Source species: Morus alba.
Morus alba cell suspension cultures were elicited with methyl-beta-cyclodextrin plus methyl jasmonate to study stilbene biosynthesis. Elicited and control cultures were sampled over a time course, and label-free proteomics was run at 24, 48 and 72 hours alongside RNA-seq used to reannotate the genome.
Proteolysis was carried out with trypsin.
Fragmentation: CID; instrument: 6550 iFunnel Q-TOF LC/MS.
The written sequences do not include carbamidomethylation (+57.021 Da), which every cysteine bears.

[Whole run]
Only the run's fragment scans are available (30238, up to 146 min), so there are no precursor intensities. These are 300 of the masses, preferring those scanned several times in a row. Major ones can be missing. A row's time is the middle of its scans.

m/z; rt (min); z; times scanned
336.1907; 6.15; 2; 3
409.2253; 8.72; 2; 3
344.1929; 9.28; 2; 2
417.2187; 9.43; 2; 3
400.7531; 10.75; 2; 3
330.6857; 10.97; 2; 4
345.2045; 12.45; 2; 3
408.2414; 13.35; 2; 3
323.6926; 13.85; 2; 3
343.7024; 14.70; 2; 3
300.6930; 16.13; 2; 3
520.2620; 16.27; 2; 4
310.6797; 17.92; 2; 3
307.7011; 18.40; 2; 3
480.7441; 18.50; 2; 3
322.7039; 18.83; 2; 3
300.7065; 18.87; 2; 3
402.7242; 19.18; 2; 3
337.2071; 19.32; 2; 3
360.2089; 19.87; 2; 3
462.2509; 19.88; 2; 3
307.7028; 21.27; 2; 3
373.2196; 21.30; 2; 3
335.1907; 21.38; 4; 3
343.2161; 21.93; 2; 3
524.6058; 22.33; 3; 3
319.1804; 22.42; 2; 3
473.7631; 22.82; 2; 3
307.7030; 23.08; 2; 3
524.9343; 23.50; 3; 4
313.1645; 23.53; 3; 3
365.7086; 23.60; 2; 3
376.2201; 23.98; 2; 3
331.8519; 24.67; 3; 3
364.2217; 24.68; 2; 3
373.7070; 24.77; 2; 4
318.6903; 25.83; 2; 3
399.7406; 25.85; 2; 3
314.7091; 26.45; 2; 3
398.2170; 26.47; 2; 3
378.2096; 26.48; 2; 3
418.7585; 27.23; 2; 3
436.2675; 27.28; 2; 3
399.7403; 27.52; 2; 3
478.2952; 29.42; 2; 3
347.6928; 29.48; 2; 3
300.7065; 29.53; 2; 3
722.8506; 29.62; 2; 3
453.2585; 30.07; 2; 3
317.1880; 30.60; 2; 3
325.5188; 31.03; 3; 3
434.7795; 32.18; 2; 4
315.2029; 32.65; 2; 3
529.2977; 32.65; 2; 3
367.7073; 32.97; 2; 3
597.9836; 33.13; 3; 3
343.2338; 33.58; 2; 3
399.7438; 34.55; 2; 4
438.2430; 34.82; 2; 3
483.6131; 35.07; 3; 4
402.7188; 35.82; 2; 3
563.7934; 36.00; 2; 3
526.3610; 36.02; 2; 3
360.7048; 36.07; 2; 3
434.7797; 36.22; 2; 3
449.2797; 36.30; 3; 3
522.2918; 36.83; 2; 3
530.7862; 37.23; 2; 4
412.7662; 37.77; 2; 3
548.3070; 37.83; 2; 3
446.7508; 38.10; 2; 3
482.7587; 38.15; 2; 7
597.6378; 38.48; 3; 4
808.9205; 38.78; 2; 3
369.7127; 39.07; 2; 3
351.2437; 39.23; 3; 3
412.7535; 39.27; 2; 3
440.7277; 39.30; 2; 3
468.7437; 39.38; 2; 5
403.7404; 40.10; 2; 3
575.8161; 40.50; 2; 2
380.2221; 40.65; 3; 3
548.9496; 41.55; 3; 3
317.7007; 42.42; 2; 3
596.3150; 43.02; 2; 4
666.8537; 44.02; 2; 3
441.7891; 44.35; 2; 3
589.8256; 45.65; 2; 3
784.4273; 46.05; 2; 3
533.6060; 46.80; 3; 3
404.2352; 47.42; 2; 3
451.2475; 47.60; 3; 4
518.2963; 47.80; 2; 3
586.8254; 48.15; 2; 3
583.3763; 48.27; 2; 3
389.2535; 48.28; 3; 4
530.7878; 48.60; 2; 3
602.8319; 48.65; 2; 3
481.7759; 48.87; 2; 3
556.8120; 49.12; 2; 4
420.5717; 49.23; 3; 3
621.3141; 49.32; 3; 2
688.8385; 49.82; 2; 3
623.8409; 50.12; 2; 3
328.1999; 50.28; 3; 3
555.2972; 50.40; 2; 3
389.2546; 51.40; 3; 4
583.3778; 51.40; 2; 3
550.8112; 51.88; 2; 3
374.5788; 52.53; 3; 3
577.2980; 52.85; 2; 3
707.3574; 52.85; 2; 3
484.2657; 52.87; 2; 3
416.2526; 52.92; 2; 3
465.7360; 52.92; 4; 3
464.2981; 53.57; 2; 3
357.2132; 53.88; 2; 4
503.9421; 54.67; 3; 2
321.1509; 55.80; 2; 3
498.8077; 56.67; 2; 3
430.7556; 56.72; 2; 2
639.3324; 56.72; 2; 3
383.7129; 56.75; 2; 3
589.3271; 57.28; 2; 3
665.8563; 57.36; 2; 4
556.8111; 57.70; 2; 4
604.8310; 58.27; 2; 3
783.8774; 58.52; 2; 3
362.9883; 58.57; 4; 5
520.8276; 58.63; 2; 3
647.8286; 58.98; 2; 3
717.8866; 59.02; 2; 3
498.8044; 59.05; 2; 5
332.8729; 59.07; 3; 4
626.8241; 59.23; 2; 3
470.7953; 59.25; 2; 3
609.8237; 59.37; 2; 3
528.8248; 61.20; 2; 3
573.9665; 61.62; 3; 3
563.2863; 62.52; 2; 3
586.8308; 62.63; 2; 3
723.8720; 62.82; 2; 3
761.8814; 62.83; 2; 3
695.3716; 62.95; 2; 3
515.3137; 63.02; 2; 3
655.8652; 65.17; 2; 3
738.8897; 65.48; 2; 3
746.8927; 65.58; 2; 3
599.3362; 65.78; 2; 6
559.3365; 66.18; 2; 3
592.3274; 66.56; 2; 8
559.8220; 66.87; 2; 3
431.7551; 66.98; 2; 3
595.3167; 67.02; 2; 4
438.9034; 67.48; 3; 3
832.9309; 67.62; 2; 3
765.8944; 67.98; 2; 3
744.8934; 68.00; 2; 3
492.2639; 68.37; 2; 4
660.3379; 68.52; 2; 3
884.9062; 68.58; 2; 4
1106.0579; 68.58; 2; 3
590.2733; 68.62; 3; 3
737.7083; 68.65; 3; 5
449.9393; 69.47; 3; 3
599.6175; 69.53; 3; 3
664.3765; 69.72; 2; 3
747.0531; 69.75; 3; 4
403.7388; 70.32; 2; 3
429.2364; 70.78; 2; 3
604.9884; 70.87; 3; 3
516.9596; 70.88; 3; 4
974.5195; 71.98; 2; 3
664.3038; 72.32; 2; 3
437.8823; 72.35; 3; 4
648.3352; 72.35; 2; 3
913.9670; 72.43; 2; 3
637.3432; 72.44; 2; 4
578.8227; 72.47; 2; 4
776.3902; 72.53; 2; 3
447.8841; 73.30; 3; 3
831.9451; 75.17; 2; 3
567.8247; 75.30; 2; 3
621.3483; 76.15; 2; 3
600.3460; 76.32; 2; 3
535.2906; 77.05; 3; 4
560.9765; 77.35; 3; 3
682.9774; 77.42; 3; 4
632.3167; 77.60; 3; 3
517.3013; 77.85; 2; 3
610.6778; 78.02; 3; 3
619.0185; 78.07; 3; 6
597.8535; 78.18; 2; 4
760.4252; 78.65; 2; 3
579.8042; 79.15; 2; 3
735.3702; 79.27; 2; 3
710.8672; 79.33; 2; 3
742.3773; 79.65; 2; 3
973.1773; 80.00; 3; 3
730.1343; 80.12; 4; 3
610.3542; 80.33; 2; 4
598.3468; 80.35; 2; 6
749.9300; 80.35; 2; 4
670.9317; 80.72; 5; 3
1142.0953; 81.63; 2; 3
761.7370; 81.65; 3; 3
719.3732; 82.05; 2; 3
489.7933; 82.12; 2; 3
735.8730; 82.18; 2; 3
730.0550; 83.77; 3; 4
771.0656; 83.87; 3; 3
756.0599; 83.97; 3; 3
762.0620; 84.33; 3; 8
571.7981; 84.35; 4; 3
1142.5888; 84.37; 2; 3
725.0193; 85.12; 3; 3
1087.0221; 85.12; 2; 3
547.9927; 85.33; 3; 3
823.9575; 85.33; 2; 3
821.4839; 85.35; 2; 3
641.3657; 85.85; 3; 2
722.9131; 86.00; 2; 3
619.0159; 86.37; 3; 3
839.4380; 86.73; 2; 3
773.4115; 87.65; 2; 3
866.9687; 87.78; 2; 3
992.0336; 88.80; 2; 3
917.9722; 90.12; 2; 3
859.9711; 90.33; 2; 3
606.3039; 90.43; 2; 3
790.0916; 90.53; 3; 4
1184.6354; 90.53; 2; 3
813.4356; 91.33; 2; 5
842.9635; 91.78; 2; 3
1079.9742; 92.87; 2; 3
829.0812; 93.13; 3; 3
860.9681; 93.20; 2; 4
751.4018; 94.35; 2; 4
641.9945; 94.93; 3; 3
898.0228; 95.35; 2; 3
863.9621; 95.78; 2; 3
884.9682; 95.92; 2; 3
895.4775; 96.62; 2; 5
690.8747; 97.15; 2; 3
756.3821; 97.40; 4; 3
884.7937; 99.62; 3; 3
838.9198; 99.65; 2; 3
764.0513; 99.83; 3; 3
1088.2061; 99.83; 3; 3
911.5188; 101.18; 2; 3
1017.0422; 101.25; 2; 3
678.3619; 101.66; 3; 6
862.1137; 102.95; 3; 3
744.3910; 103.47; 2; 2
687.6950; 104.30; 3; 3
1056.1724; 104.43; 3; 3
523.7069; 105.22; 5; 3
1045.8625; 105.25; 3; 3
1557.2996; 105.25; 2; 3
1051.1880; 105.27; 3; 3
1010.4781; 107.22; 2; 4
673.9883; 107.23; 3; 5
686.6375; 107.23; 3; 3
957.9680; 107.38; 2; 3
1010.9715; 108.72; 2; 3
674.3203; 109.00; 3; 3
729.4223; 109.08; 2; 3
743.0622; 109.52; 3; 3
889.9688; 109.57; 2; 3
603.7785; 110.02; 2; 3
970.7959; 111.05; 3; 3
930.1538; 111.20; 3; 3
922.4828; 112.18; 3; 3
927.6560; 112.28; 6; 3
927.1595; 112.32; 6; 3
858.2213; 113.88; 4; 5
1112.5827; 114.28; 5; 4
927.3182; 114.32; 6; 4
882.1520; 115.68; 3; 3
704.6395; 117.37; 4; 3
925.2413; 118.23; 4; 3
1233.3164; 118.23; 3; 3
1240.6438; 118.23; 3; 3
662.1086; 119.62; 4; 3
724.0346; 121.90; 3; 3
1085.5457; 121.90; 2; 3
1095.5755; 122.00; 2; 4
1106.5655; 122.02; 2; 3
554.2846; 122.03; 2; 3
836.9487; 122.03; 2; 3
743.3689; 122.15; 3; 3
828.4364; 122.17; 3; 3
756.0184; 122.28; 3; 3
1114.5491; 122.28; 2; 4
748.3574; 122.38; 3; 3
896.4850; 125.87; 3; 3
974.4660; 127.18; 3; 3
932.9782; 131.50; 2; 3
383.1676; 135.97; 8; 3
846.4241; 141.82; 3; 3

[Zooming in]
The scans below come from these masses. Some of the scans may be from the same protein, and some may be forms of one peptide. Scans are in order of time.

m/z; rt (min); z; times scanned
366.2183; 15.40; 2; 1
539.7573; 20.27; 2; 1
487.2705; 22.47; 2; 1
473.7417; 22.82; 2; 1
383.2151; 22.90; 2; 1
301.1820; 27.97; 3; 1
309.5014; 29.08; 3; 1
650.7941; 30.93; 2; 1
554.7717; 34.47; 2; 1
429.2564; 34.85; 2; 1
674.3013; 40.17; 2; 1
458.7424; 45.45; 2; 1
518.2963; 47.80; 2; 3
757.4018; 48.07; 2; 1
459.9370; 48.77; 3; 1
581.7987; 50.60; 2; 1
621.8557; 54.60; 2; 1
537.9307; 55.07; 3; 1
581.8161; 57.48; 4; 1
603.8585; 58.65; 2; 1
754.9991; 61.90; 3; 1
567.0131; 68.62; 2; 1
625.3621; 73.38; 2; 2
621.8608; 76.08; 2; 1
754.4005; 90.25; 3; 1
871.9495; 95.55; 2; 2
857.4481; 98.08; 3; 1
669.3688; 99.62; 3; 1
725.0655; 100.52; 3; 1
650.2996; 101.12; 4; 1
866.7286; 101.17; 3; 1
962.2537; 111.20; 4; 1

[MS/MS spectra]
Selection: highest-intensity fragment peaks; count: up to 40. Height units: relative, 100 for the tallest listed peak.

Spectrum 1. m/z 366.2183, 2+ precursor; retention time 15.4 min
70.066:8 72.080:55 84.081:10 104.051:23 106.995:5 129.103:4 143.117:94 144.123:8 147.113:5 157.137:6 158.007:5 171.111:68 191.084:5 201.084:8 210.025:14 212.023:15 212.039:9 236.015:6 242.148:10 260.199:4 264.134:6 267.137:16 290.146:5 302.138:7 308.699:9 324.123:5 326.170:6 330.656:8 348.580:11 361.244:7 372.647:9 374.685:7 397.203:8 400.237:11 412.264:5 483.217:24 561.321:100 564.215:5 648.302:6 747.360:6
Candidates:
1. AVAETLK - 0.55
2. something else - 0.45
From: La-like protein (L484_007270, W9RMR2, Morus notabilis), if the peptide is right
Peak assignments: 72.080 imm(V), 84.081 imm(K-17), 129.103 y1-18, 143.117 a2, 147.113 y1, 171.111 b2, 242.148 b3, 260.199 y2, 361.244 y3, 561.321 y5

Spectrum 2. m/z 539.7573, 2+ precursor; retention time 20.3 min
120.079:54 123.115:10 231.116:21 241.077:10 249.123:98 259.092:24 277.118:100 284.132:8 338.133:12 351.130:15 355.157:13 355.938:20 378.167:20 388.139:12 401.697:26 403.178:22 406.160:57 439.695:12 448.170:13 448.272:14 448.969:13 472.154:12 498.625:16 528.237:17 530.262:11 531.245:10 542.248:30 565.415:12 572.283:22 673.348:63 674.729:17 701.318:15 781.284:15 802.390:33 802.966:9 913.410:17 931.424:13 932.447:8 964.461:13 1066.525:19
Candidates:
1. FEEPEATQK - 0.80
2. something else - 0.20
From: La-like protein (L484_007270, W9RMR2, Morus notabilis), if the peptide is right
Peak assignments: 120.079 imm(F), 249.123 a2, 259.092 internal EE, 277.118 b2, 378.167 a3, 401.697 y7^2, 406.160 b3, 531.245 precursor-17^2, 673.348 y6, 802.390 y7, 913.410 y8-18, 931.424 y8

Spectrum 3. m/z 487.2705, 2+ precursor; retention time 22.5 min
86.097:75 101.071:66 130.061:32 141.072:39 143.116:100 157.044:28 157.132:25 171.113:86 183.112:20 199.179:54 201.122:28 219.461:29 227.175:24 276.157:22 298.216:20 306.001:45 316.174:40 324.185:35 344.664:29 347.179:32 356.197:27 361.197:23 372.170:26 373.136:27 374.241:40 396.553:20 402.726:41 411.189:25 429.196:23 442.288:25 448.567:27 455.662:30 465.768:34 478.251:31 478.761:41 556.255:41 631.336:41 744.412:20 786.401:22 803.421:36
Candidates: not identified

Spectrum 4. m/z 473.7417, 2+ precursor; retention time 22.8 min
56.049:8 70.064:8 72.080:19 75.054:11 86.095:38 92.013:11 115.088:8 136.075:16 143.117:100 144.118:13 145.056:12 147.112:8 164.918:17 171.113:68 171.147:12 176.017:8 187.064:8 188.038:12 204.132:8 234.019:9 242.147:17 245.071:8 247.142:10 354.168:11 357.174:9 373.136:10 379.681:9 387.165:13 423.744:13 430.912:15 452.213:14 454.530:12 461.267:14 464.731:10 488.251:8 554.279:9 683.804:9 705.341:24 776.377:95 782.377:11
Candidates:
1. GIADEGSIGK - 0.90
From: Apoptotic chromatin condensation inducer in the nucleus (L484_020120, W9RB93, Morus notabilis)
Peak assignments: 86.095 imm(L/I), 143.117 a2, 147.112 y1, 171.113 b2, 204.132 y2, 242.147 b3, 357.174 b4, 373.136 internal ADEG, 379.681 y8-18^2, 461.267 y5, 464.731 precursor-18^2, 705.341 y7, 776.377 y8, 782.377 b9-18

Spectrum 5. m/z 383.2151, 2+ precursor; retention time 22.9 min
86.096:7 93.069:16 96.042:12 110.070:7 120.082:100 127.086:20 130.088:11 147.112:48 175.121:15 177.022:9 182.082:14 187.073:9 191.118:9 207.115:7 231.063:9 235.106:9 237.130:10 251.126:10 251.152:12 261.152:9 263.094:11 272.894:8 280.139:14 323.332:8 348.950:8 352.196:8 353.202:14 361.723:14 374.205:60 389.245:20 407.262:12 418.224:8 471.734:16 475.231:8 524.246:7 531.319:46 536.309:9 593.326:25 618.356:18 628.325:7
Candidates:
1. FSSAVVR - 0.85
2. something else - 0.15
From: Uncharacterized protein (L484_020610, W9SJI3, Morus notabilis)
Peak assignments: 120.082 imm(F), 175.121 y1, 207.115 a2, 235.106 b2, 374.205 precursor-18^2, 531.319 y5, 618.356 y6

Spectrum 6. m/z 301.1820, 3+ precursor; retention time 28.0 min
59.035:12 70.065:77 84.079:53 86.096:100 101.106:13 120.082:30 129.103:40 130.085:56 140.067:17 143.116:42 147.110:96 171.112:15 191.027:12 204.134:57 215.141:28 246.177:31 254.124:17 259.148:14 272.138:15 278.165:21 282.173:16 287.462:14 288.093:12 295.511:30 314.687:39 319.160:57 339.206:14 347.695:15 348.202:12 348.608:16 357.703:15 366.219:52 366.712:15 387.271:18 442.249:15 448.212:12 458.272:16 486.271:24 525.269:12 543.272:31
Candidates:
1. GLKEDLVK - 0.95
From: Apoptotic chromatin condensation inducer in the nucleus (L484_020120, W9RB93, Morus notabilis)
Peak assignments: 84.079 imm(K-17), 86.096 imm(L/I), 101.106 imm(K), 130.085 y1-17, 143.116 a2, 147.110 y1, 171.112 b2, 246.177 y2, 272.138 b5^2, 282.173 b3-17, 295.511 precursor-17^3, 357.703 y6-17^2, 366.219 y6^2, 525.269 b5-18, 543.272 b5

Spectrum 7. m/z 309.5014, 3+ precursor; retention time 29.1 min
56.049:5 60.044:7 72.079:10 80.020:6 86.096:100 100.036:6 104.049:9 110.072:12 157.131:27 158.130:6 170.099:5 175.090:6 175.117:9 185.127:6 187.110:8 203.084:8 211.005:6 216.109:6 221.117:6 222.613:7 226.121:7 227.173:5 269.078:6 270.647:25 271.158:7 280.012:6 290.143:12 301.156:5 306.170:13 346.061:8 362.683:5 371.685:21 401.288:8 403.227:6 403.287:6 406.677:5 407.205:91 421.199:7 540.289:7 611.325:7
Candidates:
1. LAMAHLDR - 0.99
From: U3 small nucleolar RNA-interacting protein 2 (L484_026018, W9R7L4, Morus notabilis)
Peak assignments: 86.096 imm(L/I), 110.072 imm(H), 157.131 a2, 175.090 internal AM-28, 175.117 y1, 185.127 b2, 203.084 internal AM, 270.647 y4^2, 290.143 y2, 306.170 y5^2, 362.683 y6-18^2, 371.685 y6^2, 403.227 y3, 407.205 y7^2, 540.289 y4, 611.325 y5

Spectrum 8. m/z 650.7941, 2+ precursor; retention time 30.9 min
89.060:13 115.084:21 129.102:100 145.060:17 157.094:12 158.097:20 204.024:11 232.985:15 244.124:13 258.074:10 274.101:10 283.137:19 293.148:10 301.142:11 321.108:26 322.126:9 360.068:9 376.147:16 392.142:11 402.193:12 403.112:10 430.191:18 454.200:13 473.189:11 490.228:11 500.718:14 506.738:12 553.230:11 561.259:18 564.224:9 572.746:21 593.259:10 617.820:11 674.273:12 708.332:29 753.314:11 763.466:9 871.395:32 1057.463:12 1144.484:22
Candidates:
1. GVSGEYFADNNK - 0.99
From: Short-chain dehydrogenase TIC 32 (L484_024263, W9QPK6, Morus notabilis)
Peak assignments: 129.102 a2, 145.060 internal SG, 157.094 b2, 274.101 internal SGE, 283.137 b4-18, 402.193 a5, 430.191 b5, 490.228 y4, 500.718 y8^2, 561.259 y5, 572.746 y10^2, 593.259 b6, 708.332 y6, 871.395 y7, 1057.463 y9, 1144.484 y10

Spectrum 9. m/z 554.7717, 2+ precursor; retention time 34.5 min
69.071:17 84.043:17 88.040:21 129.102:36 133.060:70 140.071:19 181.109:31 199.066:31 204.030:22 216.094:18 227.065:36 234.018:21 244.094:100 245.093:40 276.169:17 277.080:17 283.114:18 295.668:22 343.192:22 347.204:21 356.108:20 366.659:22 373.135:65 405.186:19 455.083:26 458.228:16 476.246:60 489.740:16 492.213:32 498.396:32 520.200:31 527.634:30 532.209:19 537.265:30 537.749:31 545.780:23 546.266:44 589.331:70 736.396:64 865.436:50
Candidates:
1. DQEFIEATR - 0.99
From: Aspartic proteinase (L484_008067, W9RRG4, Morus notabilis)
Peak assignments: 84.043 imm(E-18), 88.040 a1, 216.094 a2, 227.065 b2-17, 244.094 b2, 276.169 y2, 347.204 y3, 356.108 b3-17, 373.135 b3, 458.228 y4-18, 476.246 y4, 520.200 b4, 589.331 y5, 736.396 y6, 865.436 y7

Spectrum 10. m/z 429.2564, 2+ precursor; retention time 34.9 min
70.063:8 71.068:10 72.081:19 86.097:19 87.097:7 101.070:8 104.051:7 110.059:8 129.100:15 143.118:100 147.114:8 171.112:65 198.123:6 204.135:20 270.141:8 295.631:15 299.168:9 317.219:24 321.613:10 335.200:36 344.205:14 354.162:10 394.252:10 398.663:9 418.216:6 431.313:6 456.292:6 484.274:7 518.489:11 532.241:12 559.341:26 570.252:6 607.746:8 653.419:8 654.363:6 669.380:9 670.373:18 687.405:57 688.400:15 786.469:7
Candidates:
1. AVQELLGK - 0.99
From: Apoptotic chromatin condensation inducer in the nucleus (L484_020120, W9RB93, Morus notabilis)
Peak assignments: 72.081 imm(V), 86.097 imm(L/I), 101.070 imm(Q), 143.118 a2, 147.114 y1, 171.112 b2, 204.135 y2, 299.168 b3, 317.219 y3, 335.200 y6-18^2, 344.205 y6^2, 484.274 internal QELL, 559.341 y5, 669.380 y6-18, 670.373 y6-17, 687.405 y6, 786.469 y7

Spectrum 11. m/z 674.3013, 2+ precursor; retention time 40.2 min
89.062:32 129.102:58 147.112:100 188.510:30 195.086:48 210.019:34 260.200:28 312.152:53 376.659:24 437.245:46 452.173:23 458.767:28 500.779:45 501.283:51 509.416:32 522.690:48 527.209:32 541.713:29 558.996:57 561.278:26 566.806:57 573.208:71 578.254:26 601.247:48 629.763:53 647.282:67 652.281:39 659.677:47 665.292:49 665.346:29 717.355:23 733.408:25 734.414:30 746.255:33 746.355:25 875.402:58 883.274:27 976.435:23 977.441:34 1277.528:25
Candidates:
1. AGDQTEWSYYK - 0.90
From: GRAM domain-containing protein (L484_019831, W9RTP8, Morus notabilis)
Peak assignments: 129.102 y1-18, 147.112 y1, 629.763 y10-18^2, 665.292 precursor-18^2, 746.355 y5, 875.402 y6, 976.435 y7

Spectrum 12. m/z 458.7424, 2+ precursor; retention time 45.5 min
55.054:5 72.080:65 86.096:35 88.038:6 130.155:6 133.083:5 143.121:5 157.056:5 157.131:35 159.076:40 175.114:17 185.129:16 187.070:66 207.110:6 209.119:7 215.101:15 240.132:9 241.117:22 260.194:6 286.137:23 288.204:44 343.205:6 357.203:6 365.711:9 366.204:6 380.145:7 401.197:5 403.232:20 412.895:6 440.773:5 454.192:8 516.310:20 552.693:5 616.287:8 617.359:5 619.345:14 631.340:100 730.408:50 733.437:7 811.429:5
Candidates:
1. DAVDLDIR - 0.99
From: Heat shock protein 90 (L484_020019, W9SBQ7, Morus notabilis)
Peak assignments: 72.080 imm(V), 86.096 imm(L/I), 88.038 a1, 159.076 a2, 187.070 b2, 215.101 internal VD, 286.137 b3, 288.204 y2, 365.711 y6^2, 403.232 y3, 516.310 y4, 631.340 y5, 730.408 y6

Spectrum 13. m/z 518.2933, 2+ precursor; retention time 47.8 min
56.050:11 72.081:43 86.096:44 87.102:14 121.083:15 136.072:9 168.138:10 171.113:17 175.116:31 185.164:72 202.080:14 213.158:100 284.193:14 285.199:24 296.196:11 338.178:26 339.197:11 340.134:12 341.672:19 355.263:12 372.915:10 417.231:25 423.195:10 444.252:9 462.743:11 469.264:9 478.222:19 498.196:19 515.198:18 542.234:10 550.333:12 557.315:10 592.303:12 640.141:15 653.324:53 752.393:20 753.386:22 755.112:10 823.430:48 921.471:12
Candidates:
1. VLAVSVEYR - 0.99
From: Putative carboxylesterase 2 (L484_000582, W9T229, Morus notabilis)
Peak assignments: 72.081 imm(V), 86.096 imm(L/I), 136.072 imm(Y), 171.113 internal AV, 175.116 y1, 185.164 a2, 213.158 b2, 284.193 b3, 338.178 y2, 653.324 y5, 752.393 y6, 823.430 y7

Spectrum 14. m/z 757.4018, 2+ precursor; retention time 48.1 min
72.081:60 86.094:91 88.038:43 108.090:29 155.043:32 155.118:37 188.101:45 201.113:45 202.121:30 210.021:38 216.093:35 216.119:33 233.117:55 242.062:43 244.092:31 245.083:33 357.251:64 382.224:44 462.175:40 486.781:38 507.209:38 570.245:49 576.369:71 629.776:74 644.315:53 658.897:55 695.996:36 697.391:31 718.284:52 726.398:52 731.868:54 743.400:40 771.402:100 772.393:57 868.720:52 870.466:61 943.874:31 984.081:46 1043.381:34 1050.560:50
Candidates:
1. LSDQSLVGNNEPLK - 0.60
2. something else - 0.40
From: Apoptotic chromatin condensation inducer in the nucleus (L484_020120, W9RB93, Morus notabilis), if the peptide is right
Peak assignments: 72.081 imm(V), 86.094 imm(L/I), 88.038 imm(D), 357.251 y3, 644.315 b6, 743.400 b7, 771.402 y7, 870.466 y8

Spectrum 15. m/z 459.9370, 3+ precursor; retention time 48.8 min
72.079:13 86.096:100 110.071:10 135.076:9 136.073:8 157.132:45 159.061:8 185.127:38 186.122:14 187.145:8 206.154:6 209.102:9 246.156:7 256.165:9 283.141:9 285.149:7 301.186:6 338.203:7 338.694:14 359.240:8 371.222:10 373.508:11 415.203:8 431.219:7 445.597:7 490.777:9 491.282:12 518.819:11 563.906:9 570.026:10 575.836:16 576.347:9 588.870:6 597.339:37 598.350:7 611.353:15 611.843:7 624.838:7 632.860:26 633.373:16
Candidates: unidentified

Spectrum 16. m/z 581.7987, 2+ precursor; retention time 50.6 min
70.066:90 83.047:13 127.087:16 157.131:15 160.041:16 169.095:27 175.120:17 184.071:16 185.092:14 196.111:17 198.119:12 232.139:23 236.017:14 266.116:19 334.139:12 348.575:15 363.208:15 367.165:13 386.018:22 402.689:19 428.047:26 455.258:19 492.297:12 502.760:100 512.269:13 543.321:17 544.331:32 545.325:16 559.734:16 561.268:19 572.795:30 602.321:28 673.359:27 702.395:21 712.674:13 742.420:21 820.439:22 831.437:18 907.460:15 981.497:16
Candidates:
1. TGPSFADAALGR - 0.99
From: GRAM domain-containing protein (L484_019831, W9RTP8, Morus notabilis)
Peak assignments: 70.066 imm(P), 175.120 y1, 185.092 internal PS, 232.139 y2, 334.139 internal FAD, 502.760 y10^2, 561.268 b6, 572.795 precursor-18^2, 602.321 y6, 673.359 y7, 820.439 y8, 907.460 y9

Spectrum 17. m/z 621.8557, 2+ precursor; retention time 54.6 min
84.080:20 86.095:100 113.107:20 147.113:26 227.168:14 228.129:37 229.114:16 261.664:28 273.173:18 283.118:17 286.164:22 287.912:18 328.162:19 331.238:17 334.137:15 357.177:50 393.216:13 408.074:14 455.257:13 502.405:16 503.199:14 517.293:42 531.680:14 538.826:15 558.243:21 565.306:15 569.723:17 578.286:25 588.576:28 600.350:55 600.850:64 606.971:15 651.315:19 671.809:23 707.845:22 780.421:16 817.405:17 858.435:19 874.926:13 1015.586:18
Candidates:
1. LNEVK[Carbamyl]VADALK - 0.90
From: 1-deoxy-D-xylulose-5-phosphate reductoisomerase (DXR, A0A1D8KVV4, Morus alba)
Peak assignments: 84.080 imm(K-17), 86.095 imm(L/I), 147.113 y1, 331.238 y3, 357.177 b3, 517.293 y5, 565.306 y10^2, 780.421 b7-17, 1015.586 y9

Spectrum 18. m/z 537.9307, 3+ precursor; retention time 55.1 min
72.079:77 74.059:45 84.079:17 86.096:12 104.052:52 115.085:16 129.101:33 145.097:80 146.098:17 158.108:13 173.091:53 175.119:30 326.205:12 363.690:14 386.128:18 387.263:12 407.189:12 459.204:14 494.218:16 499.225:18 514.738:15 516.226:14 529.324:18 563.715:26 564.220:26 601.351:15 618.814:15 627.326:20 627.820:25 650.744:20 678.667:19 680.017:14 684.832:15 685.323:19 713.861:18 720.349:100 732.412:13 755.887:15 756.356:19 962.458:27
Candidates:
1. TAADYKDDMDVVLR - 0.90
From: La-like protein (L484_007270, W9RMR2, Morus notabilis)
Peak assignments: 72.079 imm(V), 74.059 imm(T), 86.096 imm(L/I), 104.052 imm(M), 145.097 a2, 173.091 b2, 175.119 y1, 407.189 internal DYK, 563.715 b10^2, 564.220 b10^2 13C, 684.832 y11^2, 720.349 y12^2, 732.412 y6, 962.458 y8

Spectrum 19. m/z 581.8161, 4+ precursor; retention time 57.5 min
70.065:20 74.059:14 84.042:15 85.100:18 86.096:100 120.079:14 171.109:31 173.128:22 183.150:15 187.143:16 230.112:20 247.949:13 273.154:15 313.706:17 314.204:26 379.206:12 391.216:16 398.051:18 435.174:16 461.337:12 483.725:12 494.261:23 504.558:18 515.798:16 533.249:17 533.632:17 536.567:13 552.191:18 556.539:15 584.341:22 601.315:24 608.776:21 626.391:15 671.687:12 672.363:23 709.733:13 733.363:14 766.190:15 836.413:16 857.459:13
Candidates: not identified

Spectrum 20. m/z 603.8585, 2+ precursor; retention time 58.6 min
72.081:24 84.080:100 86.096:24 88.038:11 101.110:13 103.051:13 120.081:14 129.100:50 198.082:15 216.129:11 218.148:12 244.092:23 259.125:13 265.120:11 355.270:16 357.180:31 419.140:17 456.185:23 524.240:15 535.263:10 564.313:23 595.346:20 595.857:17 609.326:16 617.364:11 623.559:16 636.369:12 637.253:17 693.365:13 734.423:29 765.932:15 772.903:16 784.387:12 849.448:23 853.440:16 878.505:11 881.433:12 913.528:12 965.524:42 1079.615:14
Candidates:
1. KLLSELGATFK - 0.90
From: Glutaredoxin (L484_020532, W9SBA6, Morus notabilis)
Peak assignments: 84.080 imm(K-17), 86.096 imm(L/I), 120.081 imm(F), 355.270 b3, 595.346 precursor-17^2, 636.369 y6, 913.528 b9, 965.524 y9

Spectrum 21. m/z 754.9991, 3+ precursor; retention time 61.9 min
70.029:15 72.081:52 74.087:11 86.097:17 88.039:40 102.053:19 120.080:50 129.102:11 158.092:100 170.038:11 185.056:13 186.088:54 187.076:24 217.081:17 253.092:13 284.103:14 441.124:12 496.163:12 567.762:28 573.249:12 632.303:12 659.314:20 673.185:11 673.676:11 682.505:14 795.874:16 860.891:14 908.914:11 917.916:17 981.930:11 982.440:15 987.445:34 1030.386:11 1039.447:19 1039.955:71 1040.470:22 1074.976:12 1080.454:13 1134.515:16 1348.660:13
Candidates:
1. NADEDEGGEIVFGGVDPDHYK - 0.90
From: Aspartic proteinase (L484_008067, W9RRG4, Morus notabilis)
Peak assignments: 72.081 imm(V), 86.097 imm(L/I), 88.039 imm(D), 102.053 imm(E), 120.080 imm(F), 129.102 y1-18, 158.092 a2, 186.088 b2, 253.092 internal DH, 567.762 y10^2, 659.314 y5, 908.914 y17-17^2, 981.930 y18^2, 982.440 y18^2 13C, 987.445 y9, 1030.386 b10, 1039.447 y19^2, 1074.976 y20^2, 1134.515 y10

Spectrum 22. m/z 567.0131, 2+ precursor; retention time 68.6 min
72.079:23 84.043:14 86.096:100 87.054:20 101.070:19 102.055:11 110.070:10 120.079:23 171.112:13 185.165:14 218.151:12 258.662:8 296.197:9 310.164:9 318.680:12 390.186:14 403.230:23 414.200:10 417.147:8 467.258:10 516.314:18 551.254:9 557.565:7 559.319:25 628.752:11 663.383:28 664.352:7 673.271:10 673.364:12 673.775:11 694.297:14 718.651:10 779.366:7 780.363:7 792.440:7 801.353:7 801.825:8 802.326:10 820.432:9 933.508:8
Candidates: unidentified

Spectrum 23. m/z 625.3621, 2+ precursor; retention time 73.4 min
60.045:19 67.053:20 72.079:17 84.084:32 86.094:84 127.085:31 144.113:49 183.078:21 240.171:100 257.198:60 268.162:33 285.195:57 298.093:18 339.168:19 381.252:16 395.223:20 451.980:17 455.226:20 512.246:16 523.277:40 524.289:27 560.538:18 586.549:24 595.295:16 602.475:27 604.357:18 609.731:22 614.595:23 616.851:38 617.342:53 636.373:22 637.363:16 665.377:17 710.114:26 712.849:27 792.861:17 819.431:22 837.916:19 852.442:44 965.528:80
Candidates:
1. K[Carbamyl]LLSELGATFK - 0.90
From: Glutaredoxin (L484_020532, W9SBA6, Morus notabilis)
Peak assignments: 60.045 imm(S), 86.094 imm(L/I), 144.113 a1, 257.198 a2, 268.162 b2-17, 285.195 b2, 381.252 b3-17, 395.223 y3, 523.277 y5, 616.851 precursor-17^2, 636.373 y6, 852.442 y8, 965.528 y9

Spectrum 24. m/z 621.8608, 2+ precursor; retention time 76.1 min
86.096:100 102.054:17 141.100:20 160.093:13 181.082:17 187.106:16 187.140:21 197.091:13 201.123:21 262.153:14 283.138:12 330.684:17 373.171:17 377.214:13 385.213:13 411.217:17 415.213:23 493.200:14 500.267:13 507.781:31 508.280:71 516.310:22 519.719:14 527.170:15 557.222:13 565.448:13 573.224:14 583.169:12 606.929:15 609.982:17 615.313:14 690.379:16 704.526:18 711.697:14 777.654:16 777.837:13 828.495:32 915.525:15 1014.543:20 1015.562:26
Candidates:
1. DSLVAQILQQK - 0.60
2. something else - 0.40
From: U3 small nucleolar RNA-interacting protein 2 (L484_026018, W9R7L4, Morus notabilis), if the peptide is right
Peak assignments: 86.096 imm(L/I), 415.213 b4, 516.310 y4, 828.495 y7

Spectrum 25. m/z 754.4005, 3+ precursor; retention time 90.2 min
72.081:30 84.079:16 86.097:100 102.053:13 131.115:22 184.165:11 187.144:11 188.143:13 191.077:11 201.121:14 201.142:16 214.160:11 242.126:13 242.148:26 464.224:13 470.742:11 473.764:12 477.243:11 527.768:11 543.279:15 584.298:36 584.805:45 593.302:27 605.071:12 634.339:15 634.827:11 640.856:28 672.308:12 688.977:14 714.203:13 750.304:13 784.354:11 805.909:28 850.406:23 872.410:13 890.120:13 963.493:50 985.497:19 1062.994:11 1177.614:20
Candidates:
1. IQTDKDNGIVTIIDTGIGMTR - 0.90
From: Heat shock protein 90 (L484_020019, W9SBQ7, Morus notabilis)
Peak assignments: 72.081 imm(V), 84.079 imm(K-17), 86.097 imm(L/I), 201.121 internal VT, 242.148 b2, 464.224 y4, 584.298 b11-18^2, 584.805 b11-17^2, 593.302 b11^2, 634.339 y6, 640.856 b12-18^2, 805.909 b15-17^2, 850.406 y8, 872.410 b8, 963.493 y9, 985.497 b9, 1177.614 y11

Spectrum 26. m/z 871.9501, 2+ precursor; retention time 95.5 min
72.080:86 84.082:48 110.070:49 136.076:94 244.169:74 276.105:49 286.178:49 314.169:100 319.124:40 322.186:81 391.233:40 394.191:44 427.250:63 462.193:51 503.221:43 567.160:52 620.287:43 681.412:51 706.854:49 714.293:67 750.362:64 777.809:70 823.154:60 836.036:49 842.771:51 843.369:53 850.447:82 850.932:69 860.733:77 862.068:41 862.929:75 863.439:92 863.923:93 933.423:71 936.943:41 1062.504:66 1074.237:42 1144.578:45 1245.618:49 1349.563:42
Candidates:
1. EIALATYNGEVLFFR - 0.90
From: DEX1 C-terminal domain-containing protein (L484_023609, W9RPK0, Morus notabilis)
Peak assignments: 72.080 imm(V), 136.076 imm(Y), 286.178 a3, 314.169 b3, 322.186 y2, 427.250 b4, 681.412 y5, 706.854 y12-17^2, 850.447 y7-17, 863.439 precursor-17^2, 1062.504 b10, 1144.578 y9, 1245.618 y10

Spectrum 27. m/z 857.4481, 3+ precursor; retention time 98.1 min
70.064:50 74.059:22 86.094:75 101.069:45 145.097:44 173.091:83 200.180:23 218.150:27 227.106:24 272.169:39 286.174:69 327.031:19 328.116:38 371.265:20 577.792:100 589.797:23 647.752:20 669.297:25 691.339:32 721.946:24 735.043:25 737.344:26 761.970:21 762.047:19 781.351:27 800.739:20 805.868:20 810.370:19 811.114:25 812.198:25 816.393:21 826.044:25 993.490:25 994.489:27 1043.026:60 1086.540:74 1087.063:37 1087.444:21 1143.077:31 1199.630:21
Candidates:
1. TALIKDM[Oxidation]FTSDLEIARFEGAAVR - 0.55
2. TALLSVQALLSAPEPDDPQDAVVAK with a sodium ion in place of a proton (+21.982 Da); the site is not settled - 0.05
3. something else - 0.40
Another sequence also explains some of the peaks.
Peak assignments (best match): 74.059 a1, 86.094 imm(L/I), 145.097 a2, 173.091 b2, 286.174 b3, 1086.540 y19^2, 1143.077 y20^2, 1199.630 y21^2

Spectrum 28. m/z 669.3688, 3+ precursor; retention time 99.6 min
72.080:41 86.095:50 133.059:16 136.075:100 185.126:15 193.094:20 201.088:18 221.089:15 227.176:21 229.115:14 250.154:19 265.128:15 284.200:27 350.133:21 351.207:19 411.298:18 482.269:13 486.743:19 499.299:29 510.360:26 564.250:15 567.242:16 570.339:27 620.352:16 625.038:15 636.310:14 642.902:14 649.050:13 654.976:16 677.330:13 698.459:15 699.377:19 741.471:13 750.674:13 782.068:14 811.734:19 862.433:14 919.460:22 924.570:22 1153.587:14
Candidates:
1. LAVLLISDVYGYEAPNLR - 0.99
From: Dienelactone hydrolase domain-containing protein (L484_010046, W9RU12, Morus notabilis)
Peak assignments: 72.080 imm(V), 86.095 imm(L/I), 136.075 imm(Y), 185.126 b2, 201.088 internal EA, 227.176 internal LL, 250.154 y4^2, 284.200 b3, 350.133 internal GYE, 482.269 y4-17, 499.299 y4, 510.360 b5, 570.339 y5, 699.377 y6, 862.433 y7, 919.460 y8, 924.570 b9

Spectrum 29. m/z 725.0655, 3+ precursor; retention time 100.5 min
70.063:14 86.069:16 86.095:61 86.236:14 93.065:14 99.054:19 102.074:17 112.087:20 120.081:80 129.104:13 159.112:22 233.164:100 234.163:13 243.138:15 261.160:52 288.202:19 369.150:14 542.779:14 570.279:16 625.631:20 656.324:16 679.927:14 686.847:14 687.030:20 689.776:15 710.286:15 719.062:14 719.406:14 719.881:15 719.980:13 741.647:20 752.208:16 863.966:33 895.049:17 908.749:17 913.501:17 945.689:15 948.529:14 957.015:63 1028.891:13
Candidates:
1. FLSVTEPELLKDAVDLDIR - 0.60
2. something else - 0.40
From: Heat shock protein 90 (L484_020019, W9SBQ7, Morus notabilis), if the peptide is right
Peak assignments: 70.063 imm(P), 86.095 imm(L/I), 112.087 imm(R-17), 120.081 imm(F), 233.164 a2, 261.160 b2, 288.202 y2, 719.062 precursor-18^3, 863.966 y15^2, 913.501 y16^2, 957.015 y17^2

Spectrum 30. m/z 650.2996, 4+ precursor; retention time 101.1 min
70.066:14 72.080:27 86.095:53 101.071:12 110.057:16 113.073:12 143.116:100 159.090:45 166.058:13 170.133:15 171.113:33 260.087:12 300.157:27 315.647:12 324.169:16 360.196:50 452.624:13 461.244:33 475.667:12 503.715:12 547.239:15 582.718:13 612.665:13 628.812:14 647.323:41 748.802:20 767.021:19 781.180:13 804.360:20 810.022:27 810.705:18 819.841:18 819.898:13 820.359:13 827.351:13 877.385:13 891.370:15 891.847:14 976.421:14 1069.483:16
Candidates:
1. AVELDTESDGAEIQAALAEWTGQR with a potassium ion in place of a proton (+37.956 Da) (unlocalised) - 0.40
2. something else - 0.60
From: Glutaredoxin (L484_020532, W9SBA6, Morus notabilis), if the peptide is right
Peak assignments: 72.080 imm(V), 86.095 imm(L/I), 101.071 imm(Q), 143.116 a2, 159.090 imm(W), 171.113 b2, 260.087 internal SDG, 300.157 b3, 324.169 y5^2, 360.196 y3, 461.244 y4, 647.323 y5, 819.898 y15^2, 877.385 y16^2, 976.421 y18-18^2

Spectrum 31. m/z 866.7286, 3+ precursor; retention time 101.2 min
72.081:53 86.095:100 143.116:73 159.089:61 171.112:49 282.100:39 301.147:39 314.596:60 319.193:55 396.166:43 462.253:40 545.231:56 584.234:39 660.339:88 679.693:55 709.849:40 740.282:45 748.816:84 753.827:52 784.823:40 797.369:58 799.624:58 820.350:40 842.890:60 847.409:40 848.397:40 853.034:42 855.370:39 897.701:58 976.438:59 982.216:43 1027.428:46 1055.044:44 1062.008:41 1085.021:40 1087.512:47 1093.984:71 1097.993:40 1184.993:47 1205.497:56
Candidates: unidentified

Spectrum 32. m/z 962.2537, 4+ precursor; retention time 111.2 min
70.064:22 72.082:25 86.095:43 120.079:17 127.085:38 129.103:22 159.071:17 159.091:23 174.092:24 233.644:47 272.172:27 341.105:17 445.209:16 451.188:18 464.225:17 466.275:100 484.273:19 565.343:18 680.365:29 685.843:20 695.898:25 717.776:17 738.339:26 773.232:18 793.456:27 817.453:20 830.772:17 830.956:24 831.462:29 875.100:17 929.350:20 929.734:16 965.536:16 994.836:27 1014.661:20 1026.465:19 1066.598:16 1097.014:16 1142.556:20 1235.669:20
Candidates: no reliable match

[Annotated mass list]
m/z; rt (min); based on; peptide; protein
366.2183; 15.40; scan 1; AVAETLK (uncertain); La-like protein (W9RMR2), if the peptide is right
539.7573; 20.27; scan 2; FEEPEATQK (uncertain); La-like protein (W9RMR2), if the peptide is right
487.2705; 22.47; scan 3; unknown; -
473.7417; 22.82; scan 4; GIADEGSIGK; Apoptotic chromatin condensation inducer in the nucleus (W9RB93)
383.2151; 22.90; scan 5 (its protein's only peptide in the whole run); FSSAVVR; Uncharacterized protein (W9SJI3) (rests on one peptide)
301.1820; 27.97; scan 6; GLKEDLVK; Apoptotic chromatin condensation inducer in the nucleus (W9RB93)
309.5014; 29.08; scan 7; LAMAHLDR; U3 small nucleolar RNA-interacting protein 2 (W9R7L4)
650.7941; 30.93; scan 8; GVSGEYFADNNK; Short-chain dehydrogenase TIC 32 (W9QPK6)
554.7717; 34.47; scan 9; DQEFIEATR; Aspartic proteinase (W9RRG4)
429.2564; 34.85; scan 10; AVQELLGK; Apoptotic chromatin condensation inducer in the nucleus (W9RB93)
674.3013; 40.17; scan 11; AGDQTEWSYYK; GRAM domain-containing protein (W9RTP8)
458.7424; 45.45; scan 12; DAVDLDIR; Heat shock protein 90 (W9SBQ7)
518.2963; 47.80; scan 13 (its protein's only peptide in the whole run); VLAVSVEYR; Putative carboxylesterase 2 (W9T229) (rests on one peptide)
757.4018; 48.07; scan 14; LSDQSLVGNNEPLK (uncertain); Apoptotic chromatin condensation inducer in the nucleus (W9RB93), if the peptide is right
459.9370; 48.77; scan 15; unknown; -
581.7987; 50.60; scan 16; TGPSFADAALGR; GRAM domain-containing protein (W9RTP8)
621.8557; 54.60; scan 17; LNEVK[Carbamyl]VADALK; DXR
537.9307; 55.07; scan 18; TAADYKDDMDVVLR; La-like protein (W9RMR2)
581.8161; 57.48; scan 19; unknown; -
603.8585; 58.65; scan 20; KLLSELGATFK; Glutaredoxin (W9SBA6)
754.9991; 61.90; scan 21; NADEDEGGEIVFGGVDPDHYK; Aspartic proteinase (W9RRG4)
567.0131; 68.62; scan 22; unknown; -
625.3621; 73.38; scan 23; K[Carbamyl]LLSELGATFK; Glutaredoxin (W9SBA6)
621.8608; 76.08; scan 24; DSLVAQILQQK (uncertain); U3 small nucleolar RNA-interacting protein 2 (W9R7L4), if the peptide is right
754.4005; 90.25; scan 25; IQTDKDNGIVTIIDTGIGMTR; Heat shock protein 90 (W9SBQ7)
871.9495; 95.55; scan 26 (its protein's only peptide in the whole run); EIALATYNGEVLFFR; DEX1 C-terminal domain-containing protein (W9RPK0) (rests on one peptide)
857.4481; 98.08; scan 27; TALIKDM[Oxidation]FTSDLEIARFEGAAVR (uncertain); -
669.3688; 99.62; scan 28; LAVLLISDVYGYEAPNLR; Dienelactone hydrolase domain-containing protein (W9RU12)
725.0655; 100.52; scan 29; FLSVTEPELLKDAVDLDIR (uncertain); Heat shock protein 90 (W9SBQ7), if the peptide is right
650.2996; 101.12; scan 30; AVELDTESDGAEIQAALAEWTGQR with a potassium ion in place of a proton (+37.956 Da); the site is not settled (only a guess); Glutaredoxin (W9SBA6), if the peptide is right
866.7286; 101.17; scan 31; unknown; -
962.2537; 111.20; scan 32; unknown; -

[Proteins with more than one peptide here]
- Scans 4, 6 and 10: 3 peptides of Apoptotic chromatin condensation inducer in the nucleus (L484_020120, W9RB93, Morus notabilis). These scans cover residues 34-41, 87-96 and 536-543 of its 713 residues. Scan 14 may belong here too.
- Scans 9 and 21: 2 peptides of Aspartic proteinase (L484_008067, W9RRG4, Morus notabilis). These scans cover residues 175-183 and 235-255 of its 514 residues.
- Scans 11 and 16: 2 peptides of GRAM domain-containing protein (L484_019831, W9RTP8, Morus notabilis). These scans cover residues 139-150 and 217-227 of its 236 residues.
- Scans 12 and 25: 2 peptides of Heat shock protein 90 (L484_020019, W9SBQ7, Morus notabilis). These scans cover residues 147-175 of its 795 residues. Scan 29 may belong here too.